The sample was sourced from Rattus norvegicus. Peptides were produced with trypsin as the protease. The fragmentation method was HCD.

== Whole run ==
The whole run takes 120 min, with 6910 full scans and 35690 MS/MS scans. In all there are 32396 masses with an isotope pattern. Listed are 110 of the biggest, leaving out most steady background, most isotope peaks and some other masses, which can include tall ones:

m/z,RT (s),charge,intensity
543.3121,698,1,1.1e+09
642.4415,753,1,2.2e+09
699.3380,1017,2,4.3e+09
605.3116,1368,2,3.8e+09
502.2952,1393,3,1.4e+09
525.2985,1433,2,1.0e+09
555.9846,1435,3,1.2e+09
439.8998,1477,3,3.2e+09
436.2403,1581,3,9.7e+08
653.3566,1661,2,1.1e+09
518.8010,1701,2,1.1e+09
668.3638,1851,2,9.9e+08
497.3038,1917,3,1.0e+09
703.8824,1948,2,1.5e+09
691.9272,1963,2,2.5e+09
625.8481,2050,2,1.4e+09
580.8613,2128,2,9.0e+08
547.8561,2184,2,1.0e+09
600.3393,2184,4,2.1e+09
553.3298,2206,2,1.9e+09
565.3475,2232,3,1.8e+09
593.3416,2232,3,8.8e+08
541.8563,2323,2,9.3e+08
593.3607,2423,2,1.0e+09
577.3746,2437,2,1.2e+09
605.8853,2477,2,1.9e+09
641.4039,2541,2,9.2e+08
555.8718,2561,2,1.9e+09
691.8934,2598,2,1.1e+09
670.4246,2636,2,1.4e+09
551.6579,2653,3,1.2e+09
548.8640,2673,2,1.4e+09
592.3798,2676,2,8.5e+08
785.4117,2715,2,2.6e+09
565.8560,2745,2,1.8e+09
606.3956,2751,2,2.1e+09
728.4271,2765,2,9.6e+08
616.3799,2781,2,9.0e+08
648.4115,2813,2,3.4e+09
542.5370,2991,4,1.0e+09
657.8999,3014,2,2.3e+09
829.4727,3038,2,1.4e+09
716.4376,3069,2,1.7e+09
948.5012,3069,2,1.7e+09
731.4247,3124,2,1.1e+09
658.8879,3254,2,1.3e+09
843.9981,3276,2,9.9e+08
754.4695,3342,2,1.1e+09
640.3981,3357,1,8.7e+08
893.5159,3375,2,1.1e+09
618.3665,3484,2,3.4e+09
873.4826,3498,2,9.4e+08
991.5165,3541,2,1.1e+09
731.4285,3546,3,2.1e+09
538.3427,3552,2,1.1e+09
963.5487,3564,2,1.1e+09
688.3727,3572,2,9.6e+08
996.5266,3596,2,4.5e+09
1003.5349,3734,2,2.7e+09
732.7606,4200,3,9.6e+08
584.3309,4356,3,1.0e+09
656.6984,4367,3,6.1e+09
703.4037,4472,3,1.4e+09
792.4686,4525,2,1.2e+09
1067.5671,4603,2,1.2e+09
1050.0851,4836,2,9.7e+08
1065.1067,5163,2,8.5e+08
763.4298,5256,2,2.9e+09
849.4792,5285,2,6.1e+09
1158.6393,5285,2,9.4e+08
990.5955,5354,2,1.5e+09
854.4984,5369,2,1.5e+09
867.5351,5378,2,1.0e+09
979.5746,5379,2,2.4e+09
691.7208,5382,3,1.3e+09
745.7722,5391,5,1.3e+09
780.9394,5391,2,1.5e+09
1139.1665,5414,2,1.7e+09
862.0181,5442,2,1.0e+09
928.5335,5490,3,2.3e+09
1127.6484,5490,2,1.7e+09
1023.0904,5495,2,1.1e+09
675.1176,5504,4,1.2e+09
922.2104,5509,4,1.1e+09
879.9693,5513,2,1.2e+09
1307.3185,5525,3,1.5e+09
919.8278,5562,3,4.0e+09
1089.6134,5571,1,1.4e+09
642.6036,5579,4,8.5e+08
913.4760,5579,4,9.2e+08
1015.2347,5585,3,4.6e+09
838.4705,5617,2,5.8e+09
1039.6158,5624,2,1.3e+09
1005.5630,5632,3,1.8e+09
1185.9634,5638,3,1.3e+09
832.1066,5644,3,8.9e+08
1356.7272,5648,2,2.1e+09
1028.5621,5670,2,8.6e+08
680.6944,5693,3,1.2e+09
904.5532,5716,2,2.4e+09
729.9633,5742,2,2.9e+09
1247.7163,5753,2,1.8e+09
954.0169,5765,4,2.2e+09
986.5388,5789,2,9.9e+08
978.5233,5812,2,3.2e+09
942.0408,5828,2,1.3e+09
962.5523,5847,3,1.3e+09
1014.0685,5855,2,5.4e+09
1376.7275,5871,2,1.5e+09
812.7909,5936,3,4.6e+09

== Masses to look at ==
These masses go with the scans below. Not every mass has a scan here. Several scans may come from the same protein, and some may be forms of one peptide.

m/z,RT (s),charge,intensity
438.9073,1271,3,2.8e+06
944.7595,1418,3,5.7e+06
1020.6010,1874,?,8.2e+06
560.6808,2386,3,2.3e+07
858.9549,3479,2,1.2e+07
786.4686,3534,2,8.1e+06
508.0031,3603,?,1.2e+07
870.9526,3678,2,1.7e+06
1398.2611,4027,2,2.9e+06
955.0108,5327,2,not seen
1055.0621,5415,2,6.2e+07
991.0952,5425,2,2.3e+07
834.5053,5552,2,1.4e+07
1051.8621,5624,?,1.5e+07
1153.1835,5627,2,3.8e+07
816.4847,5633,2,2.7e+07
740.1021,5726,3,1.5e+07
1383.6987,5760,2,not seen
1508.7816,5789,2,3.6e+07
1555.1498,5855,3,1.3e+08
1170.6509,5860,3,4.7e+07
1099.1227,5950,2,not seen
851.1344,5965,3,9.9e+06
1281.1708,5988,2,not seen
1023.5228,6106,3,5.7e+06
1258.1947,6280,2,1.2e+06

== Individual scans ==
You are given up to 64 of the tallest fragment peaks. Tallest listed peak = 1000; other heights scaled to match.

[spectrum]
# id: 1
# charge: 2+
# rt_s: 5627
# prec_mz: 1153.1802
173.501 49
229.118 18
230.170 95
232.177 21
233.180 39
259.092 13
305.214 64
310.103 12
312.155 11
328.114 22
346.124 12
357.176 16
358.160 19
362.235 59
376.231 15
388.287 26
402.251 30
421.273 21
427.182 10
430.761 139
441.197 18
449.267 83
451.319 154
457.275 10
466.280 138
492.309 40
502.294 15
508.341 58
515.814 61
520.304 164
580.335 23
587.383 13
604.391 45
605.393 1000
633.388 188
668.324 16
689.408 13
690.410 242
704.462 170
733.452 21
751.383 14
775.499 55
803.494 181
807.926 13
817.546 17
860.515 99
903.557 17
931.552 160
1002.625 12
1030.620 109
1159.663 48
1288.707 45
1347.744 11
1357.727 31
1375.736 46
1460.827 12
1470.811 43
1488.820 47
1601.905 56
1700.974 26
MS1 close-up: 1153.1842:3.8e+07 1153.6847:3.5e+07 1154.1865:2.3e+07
Peak annotations: 451.319 y1 +K[TMTpro]; 508.341 y2 +G; 605.393 y3 +P; 704.462 y4 +V; 817.546 y5 +I; 362.235 b1 +[TMTpro]-G; 449.267 b2 +S; 520.304 b3 +A; 633.388 b4 +L; 690.410 b5 +G; 803.494 b6 +I; 860.515 b7 +G; 931.552 b8 +A; 1030.620 b9 +V; 1159.663 b10 +E; 1288.707 b11 +E; 1375.736 b12 +S; 1488.820 b13 +L; 1601.905 b14 +I; 1700.974 b15 +V; 587.383 y3-H2O; 502.294 b3-H2O; 1357.727 b12-H2O; 1470.811 b13-H2O; 421.273 a2; 492.309 a3; 775.499 a6; 903.557 a8; 1002.625 a9; 1347.744 a12; 1460.827 a13; 229.118 internal VE; 259.092 internal EE; 328.114 internal EES-H2O; 346.124 internal EES; 357.176 internal GAVE; 358.160 internal VEE; 305.214 tag ion
Proposed sequence: [TMTpro]-GSALGIGAVEESLIVPGK[TMTpro] - 99%
Source protein: Rap1 GTPase-activating protein (Rap1gap, A0A8I5ZN32)

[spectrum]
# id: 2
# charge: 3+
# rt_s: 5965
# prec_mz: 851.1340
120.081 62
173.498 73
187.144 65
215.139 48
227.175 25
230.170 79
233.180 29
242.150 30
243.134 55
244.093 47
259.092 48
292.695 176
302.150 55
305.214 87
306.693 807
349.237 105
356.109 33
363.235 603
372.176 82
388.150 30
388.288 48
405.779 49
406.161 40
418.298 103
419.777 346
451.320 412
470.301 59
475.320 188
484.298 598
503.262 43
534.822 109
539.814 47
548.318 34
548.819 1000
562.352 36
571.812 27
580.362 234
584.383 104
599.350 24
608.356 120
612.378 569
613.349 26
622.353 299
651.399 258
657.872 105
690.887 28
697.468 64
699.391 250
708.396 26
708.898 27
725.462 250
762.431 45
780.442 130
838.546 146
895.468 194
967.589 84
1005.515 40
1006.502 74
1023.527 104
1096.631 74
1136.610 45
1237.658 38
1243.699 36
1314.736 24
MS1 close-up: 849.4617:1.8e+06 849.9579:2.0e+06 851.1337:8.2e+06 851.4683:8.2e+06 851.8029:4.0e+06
Peak annotations: 451.320 y1 +K[TMTpro]; 580.362 y2 +E; 651.399 y3 +A; 780.442 y4 +E; 895.468 y5 +D; 1023.527 y6 +Q; 1136.610 y7 +L; 1237.658 y8 +T; 418.298 b1 +[TMTpro]-L; 475.320 b2 +G; 612.378 b3 +H; 306.693 b3^2; 725.462 b4 +I; 363.235 b4^2; 838.546 b5 +L; 419.777 b5^2; 967.589 b6 +E; 484.298 b6^2; 1096.631 b7 +E; 548.819 b7^2; 1243.699 b8 +F; 622.353 b8^2; 1314.736 b9 +A; 657.872 b9^2; 708.396 b10^2 +T; 562.352 y2-H2O; 762.431 y4-H2O; 1005.515 y6-H2O; 1006.502 y6-NH3; 503.262 y6-H2O^2; 539.814 b7-H2O^2; 613.349 b8-H2O^2; 699.391 b10-H2O^2; 584.383 a3; 697.468 a4; 187.144 internal TL-CO; 215.139 internal TL; 227.175 internal IL; 242.150 internal LQ; 243.134 internal LE; 244.093 internal QD; 259.092 internal EE; 372.176 internal LEE; 388.150 internal EEF-H2O; 406.161 internal EEF; 120.081 imm F; 305.214 tag ion; 708.898 b10^2 iso1
Proposed sequence: [TMTpro]-LGHILEEFATLQDEAEK[TMTpro] - 99%
Source protein: N-alpha-acetyltransferase 35, NatC auxiliary subunit (Naa35, Q6DKG0)

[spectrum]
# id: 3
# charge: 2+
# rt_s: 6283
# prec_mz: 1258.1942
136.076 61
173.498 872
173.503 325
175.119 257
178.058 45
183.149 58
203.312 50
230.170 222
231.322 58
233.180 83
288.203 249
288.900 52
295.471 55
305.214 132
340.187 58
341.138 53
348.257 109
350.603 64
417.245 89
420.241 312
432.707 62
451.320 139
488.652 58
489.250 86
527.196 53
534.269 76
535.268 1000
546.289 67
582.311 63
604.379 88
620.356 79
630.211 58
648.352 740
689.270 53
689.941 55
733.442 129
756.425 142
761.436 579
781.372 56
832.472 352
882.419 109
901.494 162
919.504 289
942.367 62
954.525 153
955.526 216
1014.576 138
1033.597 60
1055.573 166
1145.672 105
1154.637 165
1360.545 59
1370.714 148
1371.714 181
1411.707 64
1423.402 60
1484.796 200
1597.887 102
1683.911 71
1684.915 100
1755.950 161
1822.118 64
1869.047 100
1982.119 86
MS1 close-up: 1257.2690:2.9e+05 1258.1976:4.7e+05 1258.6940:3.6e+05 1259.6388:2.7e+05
Peak annotations: 175.119 y1 +R; 288.203 y2 +L; 417.245 y3 +E; 546.289 y4 +E; 756.425 y6 +PL; 954.525 y8 +PT; 1055.573 y9 +T; 1154.637 y10 +V; 1370.714 y12 +SE; 1683.911 y15 +SIL; 420.241 b1 +[TMTpro]-D; 535.268 b2 +D; 648.352 b3 +L; 761.436 b4 +I; 832.472 b5 +A; 919.504 b6 +S; 1145.672 b8 +IL; 901.494 b6-H2O; 1014.576 b7-H2O; 620.356 a3; 733.442 a4; 340.187 internal PLE; 582.311 internal PLEEL; 305.214 tag ion; 1371.714 y12 iso1; 1684.915 y15 iso1
Proposed sequence: [TMTpro]-DDLIASILSEVTPTPLEELR - 99%
Source protein: 1-phosphatidylinositol 4,5-bisphosphate phosphodiesterase beta-3 (Plcb3, Q99JE6)

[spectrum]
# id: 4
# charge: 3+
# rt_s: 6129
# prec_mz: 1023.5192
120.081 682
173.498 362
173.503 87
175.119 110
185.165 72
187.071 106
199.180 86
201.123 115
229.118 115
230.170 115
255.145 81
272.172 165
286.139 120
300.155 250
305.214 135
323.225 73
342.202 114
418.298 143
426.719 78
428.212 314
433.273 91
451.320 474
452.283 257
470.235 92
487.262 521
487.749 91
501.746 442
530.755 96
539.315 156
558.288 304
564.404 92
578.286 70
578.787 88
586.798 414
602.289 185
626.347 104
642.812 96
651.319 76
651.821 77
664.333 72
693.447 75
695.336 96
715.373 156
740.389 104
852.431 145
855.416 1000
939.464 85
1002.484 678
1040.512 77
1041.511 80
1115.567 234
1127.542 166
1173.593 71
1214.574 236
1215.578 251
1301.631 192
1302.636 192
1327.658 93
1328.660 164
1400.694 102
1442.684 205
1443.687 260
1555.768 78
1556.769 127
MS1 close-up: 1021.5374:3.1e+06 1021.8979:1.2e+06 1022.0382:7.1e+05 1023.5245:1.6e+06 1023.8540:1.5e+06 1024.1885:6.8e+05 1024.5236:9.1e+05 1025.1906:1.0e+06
Peak annotations: 175.119 y1 +R; 272.172 y2 +P; 487.262 y4 +NT; 602.289 y5 +D; 715.373 y6 +L; 852.431 y7 +H; 426.719 y7^2; 939.464 y8 +S; 470.235 y8^2; 1040.512 y9 +T; 1127.542 y10 +S; 1214.574 y11 +S; 1327.658 y12 +L; 664.333 y12^2; 1442.684 y13 +D; 1555.768 y14 +I; 452.283 b1 +[TMTpro]-F; 539.315 b2 +S; 626.347 b3 +S; 740.389 b4 +N; 855.416 b5 +D; 1002.484 b6 +F; 1115.567 b7 +L; 1301.631 b9 +GE; 1400.694 b10 +V; 255.145 y2-NH3; 187.071 internal GE; 201.123 internal LS; 229.118 internal EV; 286.139 internal GEV; 300.155 internal LGE; 342.202 internal EVL; 120.081 imm F; 305.214 tag ion; 1041.511 y9 iso1; 1215.578 y11 iso1; 1302.636 b9 iso1; 1443.687 y13 iso1; 1556.769 y14 iso1
Proposed sequence: [TMTpro]-FSSNDFLGEVLIDLSSTSHLDNTPR - 99%
Source protein: Protein piccolo (Pclo, Q9JKS6)

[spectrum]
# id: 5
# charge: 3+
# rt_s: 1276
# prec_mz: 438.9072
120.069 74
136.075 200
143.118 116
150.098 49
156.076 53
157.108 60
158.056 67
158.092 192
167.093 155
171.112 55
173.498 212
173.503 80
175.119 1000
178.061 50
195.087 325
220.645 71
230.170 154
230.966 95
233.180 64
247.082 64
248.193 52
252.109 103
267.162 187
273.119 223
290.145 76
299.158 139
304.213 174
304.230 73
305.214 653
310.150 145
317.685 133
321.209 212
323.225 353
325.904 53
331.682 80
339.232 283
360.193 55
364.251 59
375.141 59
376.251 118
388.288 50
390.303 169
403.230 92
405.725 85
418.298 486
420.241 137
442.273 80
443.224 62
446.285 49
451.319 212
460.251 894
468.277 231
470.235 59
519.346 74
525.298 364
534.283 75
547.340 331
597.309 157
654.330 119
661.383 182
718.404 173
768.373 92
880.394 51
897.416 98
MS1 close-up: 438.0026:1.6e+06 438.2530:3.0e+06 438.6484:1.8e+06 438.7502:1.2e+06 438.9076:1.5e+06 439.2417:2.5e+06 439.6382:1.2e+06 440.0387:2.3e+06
Peak annotations: 175.119 y1 +R; 290.145 y2 +D; 403.230 y3 +L; 460.251 y4 +G; 597.309 y5 +H; 299.158 y5^2; 654.330 y6 +G; 768.373 y7 +N; 897.416 y8 +E; 418.298 b1 +[TMTpro]-L; 547.340 b2 +E; 661.383 b3 +N; 718.404 b4 +G; 157.108 y1-H2O; 158.092 y1-NH3; 273.119 y2-NH3; 443.224 y4-NH3; 880.394 y8-NH3; 390.303 a1; 519.346 a2; 143.118 internal GL-CO; 167.093 internal GH-CO; 171.112 internal GL; 195.087 internal GH; 252.109 internal GHG; 305.214 tag ion
Proposed sequence: [TMTpro]-LENGHGLDR - 99%
Source protein: Protein piccolo (Pclo, Q9JKS6)

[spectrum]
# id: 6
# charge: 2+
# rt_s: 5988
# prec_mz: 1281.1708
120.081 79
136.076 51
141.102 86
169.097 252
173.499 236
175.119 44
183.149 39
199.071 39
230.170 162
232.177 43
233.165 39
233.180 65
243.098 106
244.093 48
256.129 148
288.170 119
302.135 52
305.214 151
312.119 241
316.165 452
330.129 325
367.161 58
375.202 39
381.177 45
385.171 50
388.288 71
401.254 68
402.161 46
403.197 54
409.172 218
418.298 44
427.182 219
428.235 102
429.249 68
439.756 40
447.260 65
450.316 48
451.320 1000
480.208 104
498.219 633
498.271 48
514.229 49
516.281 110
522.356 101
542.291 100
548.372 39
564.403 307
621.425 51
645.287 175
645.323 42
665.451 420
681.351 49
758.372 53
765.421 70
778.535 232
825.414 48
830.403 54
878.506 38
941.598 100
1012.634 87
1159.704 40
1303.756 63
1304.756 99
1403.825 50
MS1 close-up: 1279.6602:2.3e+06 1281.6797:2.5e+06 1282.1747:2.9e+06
Peak annotations: 451.320 y1 +K[TMTpro]; 564.403 y2 +I; 665.451 y3 +T; 778.535 y4 +L; 941.598 y5 +Y; 1012.634 y6 +A; 1159.704 y7 +F; 1303.756 y9 +GS; 243.098 b2 +[Acetyl]-AE; 330.129 b3 +S; 427.182 b4 +P; 498.219 b5 +A; 645.287 b6 +F; 758.372 b7 +L; 312.119 b3-H2O; 409.172 b4-H2O; 480.208 b5-H2O; 302.135 a3; 141.102 internal PA-CO; 169.097 internal PA; 244.093 internal QD; 256.129 internal SPA; 316.165 internal PAF; 385.171 internal ESPA; 402.161 internal SAQD; 403.197 internal SPAF; 429.249 internal PAFL; 516.281 internal PAFLS; 120.081 imm F; 136.076 imm Y; 305.214 tag ion; 1304.756 y9 iso1
Proposed sequence: [Acetyl]-AESPAFLSAQDVGSFAYLTIK[TMTpro] - 99%
Source protein: Damage-control phosphatase ARMT1 (Armt1, Q6AYT5)

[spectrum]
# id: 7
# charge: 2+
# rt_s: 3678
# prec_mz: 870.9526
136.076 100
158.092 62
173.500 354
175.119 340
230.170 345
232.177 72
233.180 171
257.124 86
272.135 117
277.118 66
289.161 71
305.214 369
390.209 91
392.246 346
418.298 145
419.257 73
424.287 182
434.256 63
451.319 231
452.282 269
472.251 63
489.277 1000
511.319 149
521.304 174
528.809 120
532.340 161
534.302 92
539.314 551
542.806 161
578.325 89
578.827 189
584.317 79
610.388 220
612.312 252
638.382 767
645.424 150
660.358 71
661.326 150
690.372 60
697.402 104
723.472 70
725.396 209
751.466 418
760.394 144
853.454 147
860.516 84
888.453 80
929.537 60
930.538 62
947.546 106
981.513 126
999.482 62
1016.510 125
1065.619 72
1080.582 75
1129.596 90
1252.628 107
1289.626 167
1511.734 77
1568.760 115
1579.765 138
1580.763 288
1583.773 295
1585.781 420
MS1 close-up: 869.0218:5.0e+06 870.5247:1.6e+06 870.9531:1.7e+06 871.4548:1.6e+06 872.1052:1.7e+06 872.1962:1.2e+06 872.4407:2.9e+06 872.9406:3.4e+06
Peak annotations: 175.119 y1 +R; 289.161 y2 +N; 390.209 y3 +T; 489.277 y4 +V; 661.326 y6 +GD; 760.394 y7 +V; 888.453 y8 +Q; 1016.510 y9 +Q; 1129.596 y10 +I; 1289.626 y11 +C[Carbamidomethyl]; 452.282 b1 +[TMTpro]-F; 612.312 b2 +C[Carbamidomethyl]; 725.396 b3 +I; 853.454 b4 +Q; 981.513 b5 +Q; 1080.582 b6 +V; 1252.628 b8 +GD; 158.092 y1-NH3; 272.135 y2-NH3; 472.251 y4-NH3; 999.482 y9-NH3; 424.287 a1; 584.317 a2; 697.402 a3; 305.214 tag ion
Proposed sequence: [TMTpro]-FC[Carbamidomethyl]IQQVGDVTNR - 99%
Source protein: Receptor-type tyrosine-protein phosphatase alpha (Ptpra, Q03348)

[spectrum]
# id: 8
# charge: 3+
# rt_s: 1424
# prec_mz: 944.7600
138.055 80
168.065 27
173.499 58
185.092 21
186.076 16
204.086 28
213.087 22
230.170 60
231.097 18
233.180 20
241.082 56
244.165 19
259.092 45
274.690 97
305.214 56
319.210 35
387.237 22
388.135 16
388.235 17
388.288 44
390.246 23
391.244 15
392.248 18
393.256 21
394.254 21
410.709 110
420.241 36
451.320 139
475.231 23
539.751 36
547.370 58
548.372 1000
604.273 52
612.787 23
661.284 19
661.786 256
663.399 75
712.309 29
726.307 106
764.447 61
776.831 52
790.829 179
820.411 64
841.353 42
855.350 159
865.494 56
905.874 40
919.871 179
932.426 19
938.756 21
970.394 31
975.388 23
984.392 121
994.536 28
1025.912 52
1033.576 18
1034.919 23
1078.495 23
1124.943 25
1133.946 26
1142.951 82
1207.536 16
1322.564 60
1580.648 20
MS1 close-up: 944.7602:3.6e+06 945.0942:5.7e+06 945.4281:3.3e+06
Peak annotations: 451.320 y1 +K[TMTpro]; 548.372 y2 +P; 274.690 y2^2; 663.399 y3 +D; 764.447 y4 +T; 865.494 y5 +T; 994.536 y6 +E; 420.241 b1 +[TMTpro]-D; 820.411 b4 +RED; 410.709 b4^2; 475.231 b5^2 +E; 1078.495 b6 +E; 539.751 b6^2; 1207.536 b7 +E; 604.273 b7^2; 1322.564 b8 +D; 661.786 b8^2; 726.307 b9^2 +E; 1580.648 b10 +E; 790.829 b10^2; 855.350 b11^2 +E; 919.871 b12^2 +E; 984.392 b13^2 +E; 1034.919 b14^2 +T; 1142.951 b16^2 +TD; 932.426 b5-NH3; 975.388 b13-H2O^2; 1025.912 b14-H2O^2; 1133.946 b16-H2O^2; 392.248 a1; 938.756 precursor-H2O^3; 185.092 internal DP-CO; 213.087 internal DP; 231.097 internal ET; 241.082 internal EE-H2O; 259.092 internal EE; 388.135 internal EEE; 305.214 tag ion
Proposed sequence: [TMTpro]-DREDEEEDEEEEETTDPK[TMTpro] - 99%
Source protein: 1-phosphatidylinositol 4,5-bisphosphate phosphodiesterase beta-3 (Plcb3, Q99JE6)

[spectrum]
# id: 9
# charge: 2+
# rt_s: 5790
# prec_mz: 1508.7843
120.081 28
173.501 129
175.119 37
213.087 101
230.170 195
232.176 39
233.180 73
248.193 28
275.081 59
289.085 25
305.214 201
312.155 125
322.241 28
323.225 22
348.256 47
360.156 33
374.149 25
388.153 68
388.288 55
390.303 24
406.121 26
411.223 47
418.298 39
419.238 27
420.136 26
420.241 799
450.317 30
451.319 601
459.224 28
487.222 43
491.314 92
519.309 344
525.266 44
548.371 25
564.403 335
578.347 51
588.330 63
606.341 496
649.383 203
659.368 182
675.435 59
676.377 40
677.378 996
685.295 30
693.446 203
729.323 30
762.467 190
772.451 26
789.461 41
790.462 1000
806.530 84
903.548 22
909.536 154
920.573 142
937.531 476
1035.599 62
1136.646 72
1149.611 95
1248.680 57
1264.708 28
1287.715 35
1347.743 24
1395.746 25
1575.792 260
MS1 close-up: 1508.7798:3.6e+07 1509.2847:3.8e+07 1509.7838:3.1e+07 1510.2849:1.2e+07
Peak annotations: 451.319 y1 +K[TMTpro]; 564.403 y2 +L; 693.446 y3 +E; 806.530 y4 +L; 920.573 y5 +N; 1035.599 y6 +D; 1136.646 y7 +T; 1264.708 y8 +Q; 1395.746 y9 +M; 420.241 b1 +[TMTpro]-D; 519.309 b2 +V; 606.341 b3 +S; 677.378 b4 +A; 790.462 b5 +L; 937.531 b6 +F; 1149.611 b8 +PD; 1248.680 b9 +V; 1347.743 b10 +V; 675.435 y3-H2O; 903.548 y5-NH3; 588.330 b3-H2O; 659.368 b4-H2O; 772.451 b5-H2O; 491.314 a2; 578.347 a3; 649.383 a4; 762.467 a5; 909.536 a6; 213.087 internal PD; 275.081 internal NC[Carbamidomethyl]; 312.155 internal PDV; 360.156 internal FPD; 374.149 internal VNC[Carbamidomethyl]; 406.121 internal NC[Carbamidomethyl]M; 411.223 internal PDVV; 420.136 internal C[Carbamidomethyl]MQ; 459.224 internal FPDV; 525.266 internal PDVVN; 685.295 internal PDVVNC[Carbamidomethyl]; 120.081 imm F; 305.214 tag ion
Proposed sequence: [TMTpro]-DVSALFPDVVNC[Carbamidomethyl]MQTDNLELK[TMTpro] - 99%
Source protein: AP-1 complex subunit beta-1 (Ap1b1, P52303)

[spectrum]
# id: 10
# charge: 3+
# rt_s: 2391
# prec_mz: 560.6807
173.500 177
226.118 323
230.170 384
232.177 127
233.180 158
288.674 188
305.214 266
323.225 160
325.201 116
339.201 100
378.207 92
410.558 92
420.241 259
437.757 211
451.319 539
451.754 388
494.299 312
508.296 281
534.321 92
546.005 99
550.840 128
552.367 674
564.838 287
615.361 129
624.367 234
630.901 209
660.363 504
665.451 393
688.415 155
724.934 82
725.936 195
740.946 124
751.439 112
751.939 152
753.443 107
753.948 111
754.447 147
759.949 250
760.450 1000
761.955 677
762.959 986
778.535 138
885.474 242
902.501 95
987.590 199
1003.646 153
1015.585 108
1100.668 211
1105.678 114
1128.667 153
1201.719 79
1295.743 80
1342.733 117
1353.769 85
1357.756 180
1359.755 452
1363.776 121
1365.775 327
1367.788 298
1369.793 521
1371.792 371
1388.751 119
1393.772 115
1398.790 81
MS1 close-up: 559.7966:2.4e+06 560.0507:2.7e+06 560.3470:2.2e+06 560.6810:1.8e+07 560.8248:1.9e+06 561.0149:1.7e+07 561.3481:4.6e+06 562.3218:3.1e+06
Peak annotations: 451.319 y1 +K[TMTpro]; 552.367 y2 +T; 665.451 y3 +L; 778.535 y4 +I; 1003.646 y6 +PQ; 630.901 y8^2 +RT; 420.241 b1 +[TMTpro]-D; 288.674 b2^2 +R; 339.201 b3^2 +T; 902.501 b5 +PQ; 451.754 b5^2; 1015.585 b6 +I; 508.296 b6^2; 1128.667 b7 +L; 564.838 b7^2; 615.361 b8^2 +T; 660.363 b3-NH3; 885.474 b5-NH3; 987.590 a6; 1100.668 a7; 305.214 tag ion
Proposed sequence: [TMTpro]-DRTPQILTK[TMTpro] - 99%
Source protein: Damage-control phosphatase ARMT1 (Armt1, Q6AYT5)

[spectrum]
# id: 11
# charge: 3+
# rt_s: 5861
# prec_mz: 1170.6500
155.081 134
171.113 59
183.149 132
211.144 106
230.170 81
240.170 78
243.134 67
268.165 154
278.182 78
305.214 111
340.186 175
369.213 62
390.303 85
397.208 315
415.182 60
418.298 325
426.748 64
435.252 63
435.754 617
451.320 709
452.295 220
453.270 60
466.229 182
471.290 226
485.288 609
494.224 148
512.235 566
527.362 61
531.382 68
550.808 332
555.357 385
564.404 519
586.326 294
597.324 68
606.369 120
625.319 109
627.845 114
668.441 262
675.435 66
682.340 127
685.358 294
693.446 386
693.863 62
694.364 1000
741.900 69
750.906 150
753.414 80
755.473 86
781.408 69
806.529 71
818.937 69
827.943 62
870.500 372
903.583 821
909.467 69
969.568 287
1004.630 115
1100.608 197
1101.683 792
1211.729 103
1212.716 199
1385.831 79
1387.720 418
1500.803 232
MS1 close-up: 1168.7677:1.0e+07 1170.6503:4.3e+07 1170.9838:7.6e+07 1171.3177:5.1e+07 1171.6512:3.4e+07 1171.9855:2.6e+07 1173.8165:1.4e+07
Peak annotations: 451.320 y1 +K[TMTpro]; 564.404 y2 +L; 693.446 y3 +E; 806.529 y4 +L; 903.583 y5 +P; 452.295 y5^2; 1004.630 y6 +T; 1101.683 y7 +P; 1385.831 y10 +GVQ; 418.298 b1 +[TMTpro]-I; 555.357 b2 +H; 278.182 b2^2; 668.441 b3 +I; 755.473 b4 +S; 870.500 b5 +D; 435.754 b5^2; 969.568 b6 +V; 485.288 b6^2; 1100.608 b7 +M; 550.808 b7^2; 586.326 b8^2 +A; 1387.720 b10 +TD; 694.364 b10^2; 1500.803 b11 +L; 750.906 b11^2; 827.943 b13^2 +PG; 675.435 y3-H2O; 1211.729 y8-H2O; 1212.716 y8-NH3; 606.369 y8-H2O^2; 426.748 b5-H2O^2; 627.845 b9-H2O^2; 685.358 b10-H2O^2; 741.900 b11-H2O^2; 818.937 b13-H2O^2; 390.303 a1; 527.362 a2; 155.081 internal PG; 171.113 internal GL; 183.149 internal LP-CO; 211.144 internal LP; 243.134 internal LE; 268.165 internal LPG; 340.186 internal PLE; 397.208 internal PGLE; 415.182 internal GLED; 453.270 internal PLEL; 512.235 internal PGLED; 625.319 internal PGLEDL; 305.214 tag ion
Proposed sequence: [TMTpro]-IHISDVMATDLPGLEDLGVQPTPLELK[TMTpro] - 99%
Source protein: NADH dehydrogenase [ubiquinone] 1 alpha subcomplex subunit 9, mitochondrial (Ndufa9, Q5BK63)

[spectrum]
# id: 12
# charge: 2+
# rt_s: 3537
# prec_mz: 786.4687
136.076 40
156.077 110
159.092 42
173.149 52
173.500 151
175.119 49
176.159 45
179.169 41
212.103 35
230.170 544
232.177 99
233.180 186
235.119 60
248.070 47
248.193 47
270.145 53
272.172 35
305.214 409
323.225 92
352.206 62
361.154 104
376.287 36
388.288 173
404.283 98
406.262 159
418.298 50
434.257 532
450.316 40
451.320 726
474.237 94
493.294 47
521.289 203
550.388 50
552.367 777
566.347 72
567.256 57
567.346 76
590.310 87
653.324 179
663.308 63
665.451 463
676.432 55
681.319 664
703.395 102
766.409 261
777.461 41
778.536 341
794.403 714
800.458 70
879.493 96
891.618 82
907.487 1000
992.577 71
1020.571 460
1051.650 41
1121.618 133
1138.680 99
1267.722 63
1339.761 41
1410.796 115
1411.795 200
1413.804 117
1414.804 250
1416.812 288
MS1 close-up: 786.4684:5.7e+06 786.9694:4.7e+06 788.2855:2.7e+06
Peak annotations: 451.320 y1 +K[TMTpro]; 552.367 y2 +T; 665.451 y3 +I; 778.536 y4 +L; 891.618 y5 +I; 1051.650 y6 +C[Carbamidomethyl]; 1138.680 y7 +S; 434.257 b1 +[TMTpro]-E; 521.289 b2 +S; 681.319 b3 +C[Carbamidomethyl]; 794.403 b4 +I; 907.487 b5 +L; 1020.571 b6 +I; 1121.618 b7 +T; 663.308 b3-H2O; 406.262 a1; 493.294 a2; 653.324 a3; 766.409 a4; 879.493 a5; 992.577 a6; 777.461 precursor-H2O^2; 248.070 internal SC[Carbamidomethyl]; 361.154 internal SC[Carbamidomethyl]I; 474.237 internal SC[Carbamidomethyl]IL; 305.214 tag ion
Proposed sequence: [TMTpro]-ESC[Carbamidomethyl]ILITK[TMTpro] - 99%
Source protein: HECT domain E3 ubiquitin protein ligase 4 (Hectd4, A0A8I5ZZM0)

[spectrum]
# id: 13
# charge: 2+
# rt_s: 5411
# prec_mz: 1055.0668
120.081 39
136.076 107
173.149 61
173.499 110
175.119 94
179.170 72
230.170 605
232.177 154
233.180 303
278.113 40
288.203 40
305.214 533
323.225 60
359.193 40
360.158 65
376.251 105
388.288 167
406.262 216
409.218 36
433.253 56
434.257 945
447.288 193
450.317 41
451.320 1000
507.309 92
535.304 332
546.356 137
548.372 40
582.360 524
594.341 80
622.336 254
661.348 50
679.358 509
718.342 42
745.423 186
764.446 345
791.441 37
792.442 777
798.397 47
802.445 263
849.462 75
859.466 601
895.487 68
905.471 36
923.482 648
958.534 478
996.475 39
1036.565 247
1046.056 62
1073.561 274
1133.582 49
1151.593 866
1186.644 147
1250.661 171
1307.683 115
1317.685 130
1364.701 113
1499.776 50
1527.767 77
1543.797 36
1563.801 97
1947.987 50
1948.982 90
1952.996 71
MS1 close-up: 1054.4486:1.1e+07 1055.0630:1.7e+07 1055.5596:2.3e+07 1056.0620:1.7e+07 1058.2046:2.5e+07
Peak annotations: 451.320 y1 +K[TMTpro]; 582.360 y2 +M; 745.423 y3 +Y; 802.445 y4 +G; 859.466 y5 +G; 958.534 y6 +V; 1073.561 y7 +D; 1186.644 y8 +L; 1317.685 y9 +M; 434.257 b1 +[TMTpro]-E; 535.304 b2 +T; 622.336 b3 +S; 679.358 b4 +G; 792.442 b5 +L; 923.482 b6 +M; 1036.565 b7 +L; 1151.593 b8 +D; 1250.661 b9 +V; 1307.683 b10 +G; 1364.701 b11 +G; 1527.767 b12 +Y; 661.348 b4-H2O; 905.471 b6-H2O; 1133.582 b8-H2O; 406.262 a1; 507.309 a2; 594.341 a3; 764.446 a5; 895.487 a6; 1499.776 a12; 1046.056 precursor-H2O^2; 278.113 internal GGY; 359.193 internal TSGL; 360.158 internal MLD; 136.076 imm Y; 305.214 tag ion
Proposed sequence: [TMTpro]-ETSGLMLDVGGYMK[TMTpro] - 99%
Source protein: Phospholysine phosphohistidine inorganic pyrophosphate phosphatase (Lhpp, Q5I0D5)

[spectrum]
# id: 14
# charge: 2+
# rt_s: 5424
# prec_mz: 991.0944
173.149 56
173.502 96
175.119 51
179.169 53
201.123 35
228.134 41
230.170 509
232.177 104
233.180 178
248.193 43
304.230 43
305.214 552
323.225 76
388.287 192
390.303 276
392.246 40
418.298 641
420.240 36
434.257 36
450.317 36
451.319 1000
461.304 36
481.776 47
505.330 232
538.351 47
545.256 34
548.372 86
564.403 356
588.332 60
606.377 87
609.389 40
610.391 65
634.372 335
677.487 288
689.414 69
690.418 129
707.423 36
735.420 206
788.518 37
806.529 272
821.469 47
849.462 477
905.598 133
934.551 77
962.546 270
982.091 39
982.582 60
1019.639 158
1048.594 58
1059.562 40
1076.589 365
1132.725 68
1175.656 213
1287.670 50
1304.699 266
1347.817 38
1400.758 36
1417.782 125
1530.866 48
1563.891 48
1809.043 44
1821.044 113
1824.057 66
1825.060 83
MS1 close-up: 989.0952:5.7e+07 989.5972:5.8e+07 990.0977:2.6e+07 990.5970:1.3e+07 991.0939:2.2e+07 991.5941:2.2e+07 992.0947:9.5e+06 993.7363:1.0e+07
Peak annotations: 451.319 y1 +K[TMTpro]; 564.403 y2 +L; 677.487 y3 +L; 806.529 y4 +E; 905.598 y5 +V; 1019.639 y6 +N; 1132.725 y7 +L; 1347.817 y9 +TN; 1563.891 y11 +SE; 418.298 b1 +[TMTpro]-L; 505.330 b2 +S; 634.372 b3 +E; 735.420 b4 +T; 849.462 b5 +N; 962.546 b6 +L; 1076.589 b7 +N; 1175.656 b8 +V; 1304.699 b9 +E; 1417.782 b10 +L; 1530.866 b11 +L; 788.518 y4-H2O; 1059.562 b7-NH3; 1287.670 b9-NH3; 1400.758 b10-NH3; 390.303 a1; 606.377 a3; 707.423 a4; 821.469 a5; 934.551 a6; 1048.594 a7; 982.091 precursor-H2O^2; 982.582 precursor-NH3^2; 228.134 internal NL; 305.214 tag ion
Proposed sequence: [TMTpro]-LSETNLNVELLK[TMTpro] - 99%
Source protein: N-terminal kinase-like protein (Scyl1, A0ABK0L6H0)

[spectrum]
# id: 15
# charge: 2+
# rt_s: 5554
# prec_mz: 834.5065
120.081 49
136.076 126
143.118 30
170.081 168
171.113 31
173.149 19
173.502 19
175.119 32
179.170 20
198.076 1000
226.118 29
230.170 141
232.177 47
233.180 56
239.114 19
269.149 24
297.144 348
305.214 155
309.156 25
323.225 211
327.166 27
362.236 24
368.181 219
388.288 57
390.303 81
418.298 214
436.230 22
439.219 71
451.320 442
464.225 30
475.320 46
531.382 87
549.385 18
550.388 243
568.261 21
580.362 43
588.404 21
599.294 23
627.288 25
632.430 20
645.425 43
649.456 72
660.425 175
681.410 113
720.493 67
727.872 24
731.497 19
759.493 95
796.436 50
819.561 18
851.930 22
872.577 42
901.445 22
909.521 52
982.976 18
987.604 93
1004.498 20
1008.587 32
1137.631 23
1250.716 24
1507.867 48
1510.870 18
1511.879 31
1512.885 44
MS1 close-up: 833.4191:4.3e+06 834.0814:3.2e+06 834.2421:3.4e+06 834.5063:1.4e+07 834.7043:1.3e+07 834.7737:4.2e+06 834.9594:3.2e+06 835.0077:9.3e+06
Peak annotations: 451.320 y1 +K[TMTpro]; 580.362 y2 +E; 681.410 y3 +T; 796.436 y4 +D; 909.521 y5 +L; 1008.587 y6 +V; 1137.631 y7 +E; 1250.716 y8 +L; 418.298 b1 +[TMTpro]-L; 531.382 b2 +L; 660.425 b3 +E; 759.493 b4 +V; 872.577 b5 +L; 987.604 b6 +D; 390.303 a1; 632.430 a3; 731.497 a4; 305.214 tag ion
Proposed sequence: [TMTpro]-LLEVLDTEK[TMTpro] - 99%
Source protein: Coiled-coil domain-containing protein 91 (Ccdc91, Q6AY97)

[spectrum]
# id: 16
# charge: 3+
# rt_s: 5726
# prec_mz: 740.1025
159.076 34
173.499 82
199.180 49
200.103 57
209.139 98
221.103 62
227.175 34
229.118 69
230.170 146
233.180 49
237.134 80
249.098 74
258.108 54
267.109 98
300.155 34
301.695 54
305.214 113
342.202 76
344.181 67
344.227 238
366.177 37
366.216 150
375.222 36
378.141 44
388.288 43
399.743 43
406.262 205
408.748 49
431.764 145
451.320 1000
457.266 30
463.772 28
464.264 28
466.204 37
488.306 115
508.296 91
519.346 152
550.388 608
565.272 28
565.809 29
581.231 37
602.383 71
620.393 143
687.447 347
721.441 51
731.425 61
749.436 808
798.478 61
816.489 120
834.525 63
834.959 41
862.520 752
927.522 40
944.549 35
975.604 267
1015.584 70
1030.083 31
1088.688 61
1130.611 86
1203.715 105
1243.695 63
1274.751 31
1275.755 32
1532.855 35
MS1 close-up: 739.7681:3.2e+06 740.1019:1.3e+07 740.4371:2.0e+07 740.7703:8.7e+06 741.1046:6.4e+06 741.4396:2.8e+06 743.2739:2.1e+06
Peak annotations: 451.320 y1 +K[TMTpro]; 550.388 y2 +V; 687.447 y3 +H; 344.227 y3^2; 816.489 y4 +E; 408.748 y4^2; 944.549 y5 +Q; 1015.584 y6 +A; 508.296 y6^2; 1130.611 y7 +D; 565.809 y7^2; 1243.695 y8 +L; 406.262 b1 +[TMTpro]-T; 519.346 b2 +L; 620.393 b3 +T; 749.436 b4 +E; 862.520 b5 +L; 975.604 b6 +I; 1088.688 b7 +L; 1203.715 b8 +D; 1274.751 b9 +A; 834.959 b12^2 +QEH; 798.478 y4-H2O; 399.743 y4-H2O^2; 927.522 y5-NH3; 463.772 y5-H2O^2; 464.264 y5-NH3^2; 602.383 b3-H2O; 731.425 b4-H2O; 721.441 a4; 834.525 a5; 199.180 internal LI-CO; 200.103 internal AQ; 209.139 internal HV-CO; 227.175 internal LI; 229.118 internal LD; 237.134 internal HV; 249.098 internal EH-H2O; 258.108 internal QE; 267.109 internal EH; 300.155 internal LDA; 342.202 internal ILD; 344.181 internal LTE; 366.177 internal EHV; 457.266 internal LTEL; 466.204 internal AQEH; 305.214 tag ion; 1275.755 b9 iso1
Proposed sequence: [TMTpro]-TLTELILDAQEHVK[TMTpro] - 99%
Source protein: Nucleolar transcription factor 1 (Ubtf, P25977)

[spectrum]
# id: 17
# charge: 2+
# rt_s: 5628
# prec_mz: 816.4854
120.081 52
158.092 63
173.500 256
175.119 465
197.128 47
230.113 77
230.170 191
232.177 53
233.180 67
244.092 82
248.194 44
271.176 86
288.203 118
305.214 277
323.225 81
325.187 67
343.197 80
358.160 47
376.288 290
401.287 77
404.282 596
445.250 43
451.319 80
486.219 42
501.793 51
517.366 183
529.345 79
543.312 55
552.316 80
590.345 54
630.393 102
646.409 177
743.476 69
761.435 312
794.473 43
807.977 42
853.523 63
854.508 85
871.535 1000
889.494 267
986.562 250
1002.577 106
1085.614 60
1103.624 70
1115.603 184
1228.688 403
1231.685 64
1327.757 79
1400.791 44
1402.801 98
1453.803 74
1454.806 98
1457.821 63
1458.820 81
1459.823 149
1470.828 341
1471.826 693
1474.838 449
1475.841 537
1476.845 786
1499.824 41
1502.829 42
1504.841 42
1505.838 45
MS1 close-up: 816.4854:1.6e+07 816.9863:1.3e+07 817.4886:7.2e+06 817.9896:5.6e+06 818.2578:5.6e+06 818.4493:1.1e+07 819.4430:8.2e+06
Peak annotations: 175.119 y1 +R; 288.203 y2 +L; 401.287 y3 +I; 529.345 y4 +Q; 630.393 y5 +T; 743.476 y6 +L; 871.535 y7 +Q; 986.562 y8 +D; 1115.603 y9 +E; 1228.688 y10 +L; 404.282 b1 +[TMTpro]-V; 517.366 b2 +L; 646.409 b3 +E; 761.435 b4 +D; 889.494 b5 +Q; 1002.577 b6 +L; 1103.624 b7 +T; 1231.685 b8 +Q; 158.092 y1-NH3; 271.176 y2-NH3; 853.523 y7-H2O; 854.508 y7-NH3; 1085.614 b7-H2O; 376.288 a1; 807.977 precursor-NH3^2; 230.113 internal TQ; 244.092 internal DQ; 325.187 internal QLT-H2O; 343.197 internal QLT; 358.160 internal LED; 486.219 internal LEDQ; 305.214 tag ion
Proposed sequence: [TMTpro]-VLEDQLTQILR - 99%
Source protein: HECT domain E3 ubiquitin protein ligase 4 (Hectd4, A0A8I5ZZM0)

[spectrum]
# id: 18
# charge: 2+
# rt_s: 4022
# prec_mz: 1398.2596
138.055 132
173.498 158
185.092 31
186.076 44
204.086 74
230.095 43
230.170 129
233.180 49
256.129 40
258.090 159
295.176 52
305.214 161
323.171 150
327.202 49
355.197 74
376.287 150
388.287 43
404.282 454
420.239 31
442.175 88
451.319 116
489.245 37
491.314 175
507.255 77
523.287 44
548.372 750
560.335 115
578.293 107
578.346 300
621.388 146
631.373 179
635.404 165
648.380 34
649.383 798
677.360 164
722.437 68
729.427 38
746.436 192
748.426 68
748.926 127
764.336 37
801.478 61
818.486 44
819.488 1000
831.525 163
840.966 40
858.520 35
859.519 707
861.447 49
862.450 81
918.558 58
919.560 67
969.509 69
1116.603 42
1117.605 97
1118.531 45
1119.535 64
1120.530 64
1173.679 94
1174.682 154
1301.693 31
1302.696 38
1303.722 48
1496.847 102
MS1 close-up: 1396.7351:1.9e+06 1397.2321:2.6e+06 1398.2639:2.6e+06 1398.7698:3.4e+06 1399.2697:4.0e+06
Peak annotations: 451.319 y1 +K[TMTpro]; 548.372 y2 +P; 635.404 y3 +S; 722.437 y4 +S; 819.488 y5 +P; 918.558 y6 +V; 1173.679 y9 +PSA; 748.426 y13^2; 404.282 b1 +[TMTpro]-V; 491.314 b2 +S; 578.346 b3 +S; 649.383 b4 +A; 746.436 b5 +P; 859.519 b6 +I; 1116.603 b8 +PC[Carbamidomethyl]; 801.478 y5-H2O; 560.335 b3-H2O; 631.373 b4-H2O; 376.287 a1; 621.388 a4; 831.525 a6; 185.092 internal PS; 230.095 internal PC[Carbamidomethyl]-CO; 256.129 internal SAP; 258.090 internal PC[Carbamidomethyl]; 323.171 internal PGPA; 355.197 internal PSAV; 442.175 internal PC[Carbamidomethyl]PS; 507.255 internal PSPGPA; 523.287 internal PAPSAV; 305.214 tag ion; 919.560 y6 iso1
Proposed sequence: [TMTpro]-VSSAPIPC[Carbamidomethyl]PSPGPAPSAVPSSPK[TMTpro] - 99%
Source protein: BAG family molecular chaperone regulator 3 (Bag3, A6IA08)

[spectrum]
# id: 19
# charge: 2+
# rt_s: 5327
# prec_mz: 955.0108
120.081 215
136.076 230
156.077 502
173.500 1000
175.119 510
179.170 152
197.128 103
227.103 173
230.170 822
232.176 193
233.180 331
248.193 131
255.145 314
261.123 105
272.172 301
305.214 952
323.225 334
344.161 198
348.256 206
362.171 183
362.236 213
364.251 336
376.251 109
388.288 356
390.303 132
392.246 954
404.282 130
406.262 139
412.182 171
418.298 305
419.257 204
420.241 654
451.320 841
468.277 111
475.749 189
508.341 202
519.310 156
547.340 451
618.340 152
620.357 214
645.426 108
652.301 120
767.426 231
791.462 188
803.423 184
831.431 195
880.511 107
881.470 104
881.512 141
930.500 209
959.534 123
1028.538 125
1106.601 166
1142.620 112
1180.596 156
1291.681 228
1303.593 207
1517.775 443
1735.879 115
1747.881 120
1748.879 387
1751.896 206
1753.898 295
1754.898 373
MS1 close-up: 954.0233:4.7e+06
Peak annotations: 175.119 y1 +R; 272.172 y2 +P; 959.534 y8; 1106.601 y9 +F; 1291.681 y11 +GQ; 1517.775 y13 +PE; 392.246 b1 +[TMTpro]-S; 618.340 b3 +PE; 803.423 b5 +GQ; 255.145 y2-NH3; 364.251 a1; 412.182 internal PEGQ; 120.081 imm F; 305.214 tag ion
Proposed sequence: [TMTpro]-SPEGQFTQLMTLPR - 90%
Source protein: Phosphatidate cytidylyltransferase, mitochondrial (Tamm41, D3ZKT0)

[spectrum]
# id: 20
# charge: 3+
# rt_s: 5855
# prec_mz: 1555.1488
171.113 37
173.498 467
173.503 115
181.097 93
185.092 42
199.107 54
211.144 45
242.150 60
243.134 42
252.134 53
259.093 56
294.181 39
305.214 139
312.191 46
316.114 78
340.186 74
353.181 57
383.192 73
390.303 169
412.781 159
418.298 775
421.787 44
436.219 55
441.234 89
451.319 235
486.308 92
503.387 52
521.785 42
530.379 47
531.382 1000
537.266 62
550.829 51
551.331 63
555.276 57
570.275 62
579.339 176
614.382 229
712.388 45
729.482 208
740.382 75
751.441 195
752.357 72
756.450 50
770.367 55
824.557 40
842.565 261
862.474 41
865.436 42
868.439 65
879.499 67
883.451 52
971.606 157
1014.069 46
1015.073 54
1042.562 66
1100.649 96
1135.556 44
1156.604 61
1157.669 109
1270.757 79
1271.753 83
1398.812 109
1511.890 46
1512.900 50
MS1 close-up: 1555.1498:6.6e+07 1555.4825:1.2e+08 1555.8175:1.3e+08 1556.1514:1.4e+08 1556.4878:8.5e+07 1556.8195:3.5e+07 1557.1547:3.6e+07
Peak annotations: 451.319 y1 +K[TMTpro]; 614.382 y2 +Y; 751.441 y3 +H; 879.499 y4 +Q; 1042.562 y5 +Y; 521.785 y5^2; 1156.604 y6 +N; 1135.556 y16^2; 418.298 b1 +[TMTpro]-I; 531.382 b2 +I; 729.482 b4 +PT; 842.565 b5 +L; 971.606 b6 +E; 1100.649 b7 +E; 1157.669 b8 +G; 1270.757 b9 +L; 1398.812 b10 +Q; 1511.890 b11 +L; 862.474 y4-NH3; 824.557 b5-H2O; 390.303 a1; 503.387 a2; 171.113 internal GL; 181.097 internal PT-H2O; 185.092 internal PS; 199.107 internal PT; 211.144 internal IP; 242.150 internal LQ; 243.134 internal LE; 259.093 internal EE; 294.181 internal IPT-H2O; 312.191 internal IPT; 316.114 internal EEG; 340.186 internal PLE; 383.192 internal PSPT; 441.234 internal PTLE; 555.276 internal PSPTAT; 570.275 internal PTLEE; 305.214 tag ion; 1271.753 b9 iso1; 1512.900 b11 iso1
Proposed sequence: [TMTpro]-IIPTLEEGLQLPSPTATSQLPLESDAVEC[Carbamidomethyl]LNYQHYK[TMTpro] - 90%
Source protein: Heterogeneous nuclear ribonucleoprotein K (Hnrnpk, P61980)

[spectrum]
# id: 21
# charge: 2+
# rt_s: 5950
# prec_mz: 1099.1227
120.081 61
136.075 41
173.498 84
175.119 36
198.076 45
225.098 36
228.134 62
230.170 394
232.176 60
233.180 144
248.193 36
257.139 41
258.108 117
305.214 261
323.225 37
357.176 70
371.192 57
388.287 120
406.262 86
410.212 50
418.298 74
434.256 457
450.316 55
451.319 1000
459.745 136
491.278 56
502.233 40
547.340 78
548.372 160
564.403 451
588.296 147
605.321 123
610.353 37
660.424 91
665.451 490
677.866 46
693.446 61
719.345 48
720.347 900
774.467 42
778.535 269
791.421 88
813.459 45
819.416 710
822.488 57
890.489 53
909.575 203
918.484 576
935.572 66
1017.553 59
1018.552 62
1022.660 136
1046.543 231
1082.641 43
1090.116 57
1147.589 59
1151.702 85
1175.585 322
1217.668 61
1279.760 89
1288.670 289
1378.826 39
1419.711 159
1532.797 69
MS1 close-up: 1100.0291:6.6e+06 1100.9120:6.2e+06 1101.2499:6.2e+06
Peak annotations: 451.319 y1 +K[TMTpro]; 564.403 y2 +L; 665.451 y3 +T; 778.535 y4 +L; 909.575 y5 +M; 1022.660 y6 +L; 1151.702 y7 +E; 1279.760 y8 +Q; 1378.826 y9 +V; 434.256 b1 +[TMTpro]-E; 491.278 b2 +G; 605.321 b3 +N; 720.347 b4 +D; 819.416 b5 +V; 918.484 b6 +V; 1046.543 b7 +Q; 1175.585 b8 +E; 1288.670 b9 +L; 1419.711 b10 +M; 1532.797 b11 +L; 588.296 b3-NH3; 406.262 a1; 791.421 a5; 890.489 a6; 1018.552 a7; 1147.589 a8; 1090.116 precursor-H2O^2; 228.134 internal VQ; 258.108 internal QE; 357.176 internal VQE; 371.192 internal QEL; 502.233 internal QELM; 305.214 tag ion
Proposed sequence: [TMTpro]-EGNDVVQELMLTLK[TMTpro] - 99%
Source protein: Family with sequence similarity 98, member C (Fam98c, F1LQ27)

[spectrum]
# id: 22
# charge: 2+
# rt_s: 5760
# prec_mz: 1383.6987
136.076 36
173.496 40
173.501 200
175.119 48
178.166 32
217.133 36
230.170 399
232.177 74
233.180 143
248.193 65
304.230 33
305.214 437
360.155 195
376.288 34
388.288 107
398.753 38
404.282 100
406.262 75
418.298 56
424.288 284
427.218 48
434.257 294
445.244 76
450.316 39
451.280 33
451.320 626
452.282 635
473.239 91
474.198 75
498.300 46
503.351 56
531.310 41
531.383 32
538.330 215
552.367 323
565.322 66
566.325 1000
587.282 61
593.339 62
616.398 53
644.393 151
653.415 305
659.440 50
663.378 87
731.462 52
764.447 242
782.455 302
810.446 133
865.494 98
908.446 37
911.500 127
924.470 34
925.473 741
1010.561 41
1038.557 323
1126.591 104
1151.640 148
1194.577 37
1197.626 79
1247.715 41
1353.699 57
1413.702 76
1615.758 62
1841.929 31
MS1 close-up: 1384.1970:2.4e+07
Peak annotations: 451.320 y1 +K[TMTpro]; 552.367 y2 +T; 653.415 y3 +T; 782.455 y4 +E; 911.500 y5 +E; 1126.591 y7 +SQ; 1197.626 y8 +A; 1413.702 y10 +SE; 1615.758 y12 +SD; 1841.929 y14 +LI; 452.282 b1 +[TMTpro]-F; 566.325 b2 +N; 663.378 b3 +P; 810.446 b4 +F; 925.473 b5 +D; 1038.557 b6 +L; 1151.640 b7 +I; 1353.699 b9 +SD; 764.447 y4-H2O; 908.446 b5-NH3; 424.288 a1; 538.330 a2; 1010.561 a6; 360.155 internal PFD; 473.239 internal PFDL; 474.198 internal NPFD; 305.214 tag ion
Proposed sequence: [TMTpro]-FNPFDLISDSEASQEETTK[TMTpro] - 99%
Source protein: Protein piccolo (Pclo, Q9JKS6)

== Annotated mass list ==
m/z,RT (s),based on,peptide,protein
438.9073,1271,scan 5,[TMTpro]-LENGHGLDR,Pclo
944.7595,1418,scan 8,[TMTpro]-DREDEEEDEEEEETTDPK[TMTpro],Plcb3
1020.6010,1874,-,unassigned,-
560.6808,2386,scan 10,[TMTpro]-DRTPQILTK[TMTpro],Armt1
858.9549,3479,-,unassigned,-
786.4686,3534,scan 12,[TMTpro]-ESC[Carbamidomethyl]ILITK[TMTpro],Hectd4
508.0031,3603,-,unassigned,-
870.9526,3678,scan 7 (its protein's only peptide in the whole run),[TMTpro]-FC[Carbamidomethyl]IQQVGDVTNR,Ptpra (rests on one peptide)
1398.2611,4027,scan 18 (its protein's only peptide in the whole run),[TMTpro]-VSSAPIPC[Carbamidomethyl]PSPGPAPSAVPSSPK[TMTpro],Bag3 (rests on one peptide)
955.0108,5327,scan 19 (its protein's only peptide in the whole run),[TMTpro]-SPEGQFTQLMTLPR,Tamm41 (rests on one peptide)
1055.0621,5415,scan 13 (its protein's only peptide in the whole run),[TMTpro]-ETSGLMLDVGGYMK[TMTpro],Lhpp (rests on one peptide)
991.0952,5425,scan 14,[TMTpro]-LSETNLNVELLK[TMTpro],Scyl1
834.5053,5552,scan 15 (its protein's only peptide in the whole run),[TMTpro]-LLEVLDTEK[TMTpro],Ccdc91 (rests on one peptide)
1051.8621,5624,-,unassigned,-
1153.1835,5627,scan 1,[TMTpro]-GSALGIGAVEESLIVPGK[TMTpro],Rap1gap
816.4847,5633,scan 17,[TMTpro]-VLEDQLTQILR,Hectd4
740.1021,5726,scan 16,[TMTpro]-TLTELILDAQEHVK[TMTpro],Ubtf
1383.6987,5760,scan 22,[TMTpro]-FNPFDLISDSEASQEETTK[TMTpro],Pclo
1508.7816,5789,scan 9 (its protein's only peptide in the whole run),[TMTpro]-DVSALFPDVVNC[Carbamidomethyl]MQTDNLELK[TMTpro],Ap1b1 (rests on one peptide)
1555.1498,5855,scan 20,[TMTpro]-IIPTLEEGLQLPSPTATSQLPLESDAVEC[Carbamidomethyl]LNYQHYK[TMTpro],Hnrnpk
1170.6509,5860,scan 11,[TMTpro]-IHISDVMATDLPGLEDLGVQPTPLELK[TMTpro],Ndufa9
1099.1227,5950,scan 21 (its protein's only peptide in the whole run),[TMTpro]-EGNDVVQELMLTLK[TMTpro],Fam98c (rests on one peptide)
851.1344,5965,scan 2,[TMTpro]-LGHILEEFATLQDEAEK[TMTpro],Naa35
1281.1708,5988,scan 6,[Acetyl]-AESPAFLSAQDVGSFAYLTIK[TMTpro],Armt1
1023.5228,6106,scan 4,[TMTpro]-FSSNDFLGEVLIDLSSTSHLDNTPR,Pclo
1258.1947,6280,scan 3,[TMTpro]-DDLIASILSEVTPTPLEELR,Plcb3

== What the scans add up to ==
- Scans 3 and 8: 2 peptides of 1-phosphatidylinositol 4,5-bisphosphate phosphodiesterase beta-3 (Plcb3, Q99JE6). These scans cover residues 553-570 and 938-957 of its 1234 residues.
- Scans 4, 5 and 22: 3 peptides of Protein piccolo (Pclo, Q9JKS6). These scans cover residues 169-187, 4399-4407 and 4742-4766 of its 5085 residues.
- Scans 6 and 10: 2 peptides of Damage-control phosphatase ARMT1 (Armt1, Q6AYT5). These scans cover residues 2-31 of its 439 residues.
- Scans 12 and 17: 2 peptides of HECT domain E3 ubiquitin protein ligase 4 (Hectd4, A0A8I5ZZM0). These scans cover residues 933-940 and 3819-3829 of its 4506 residues.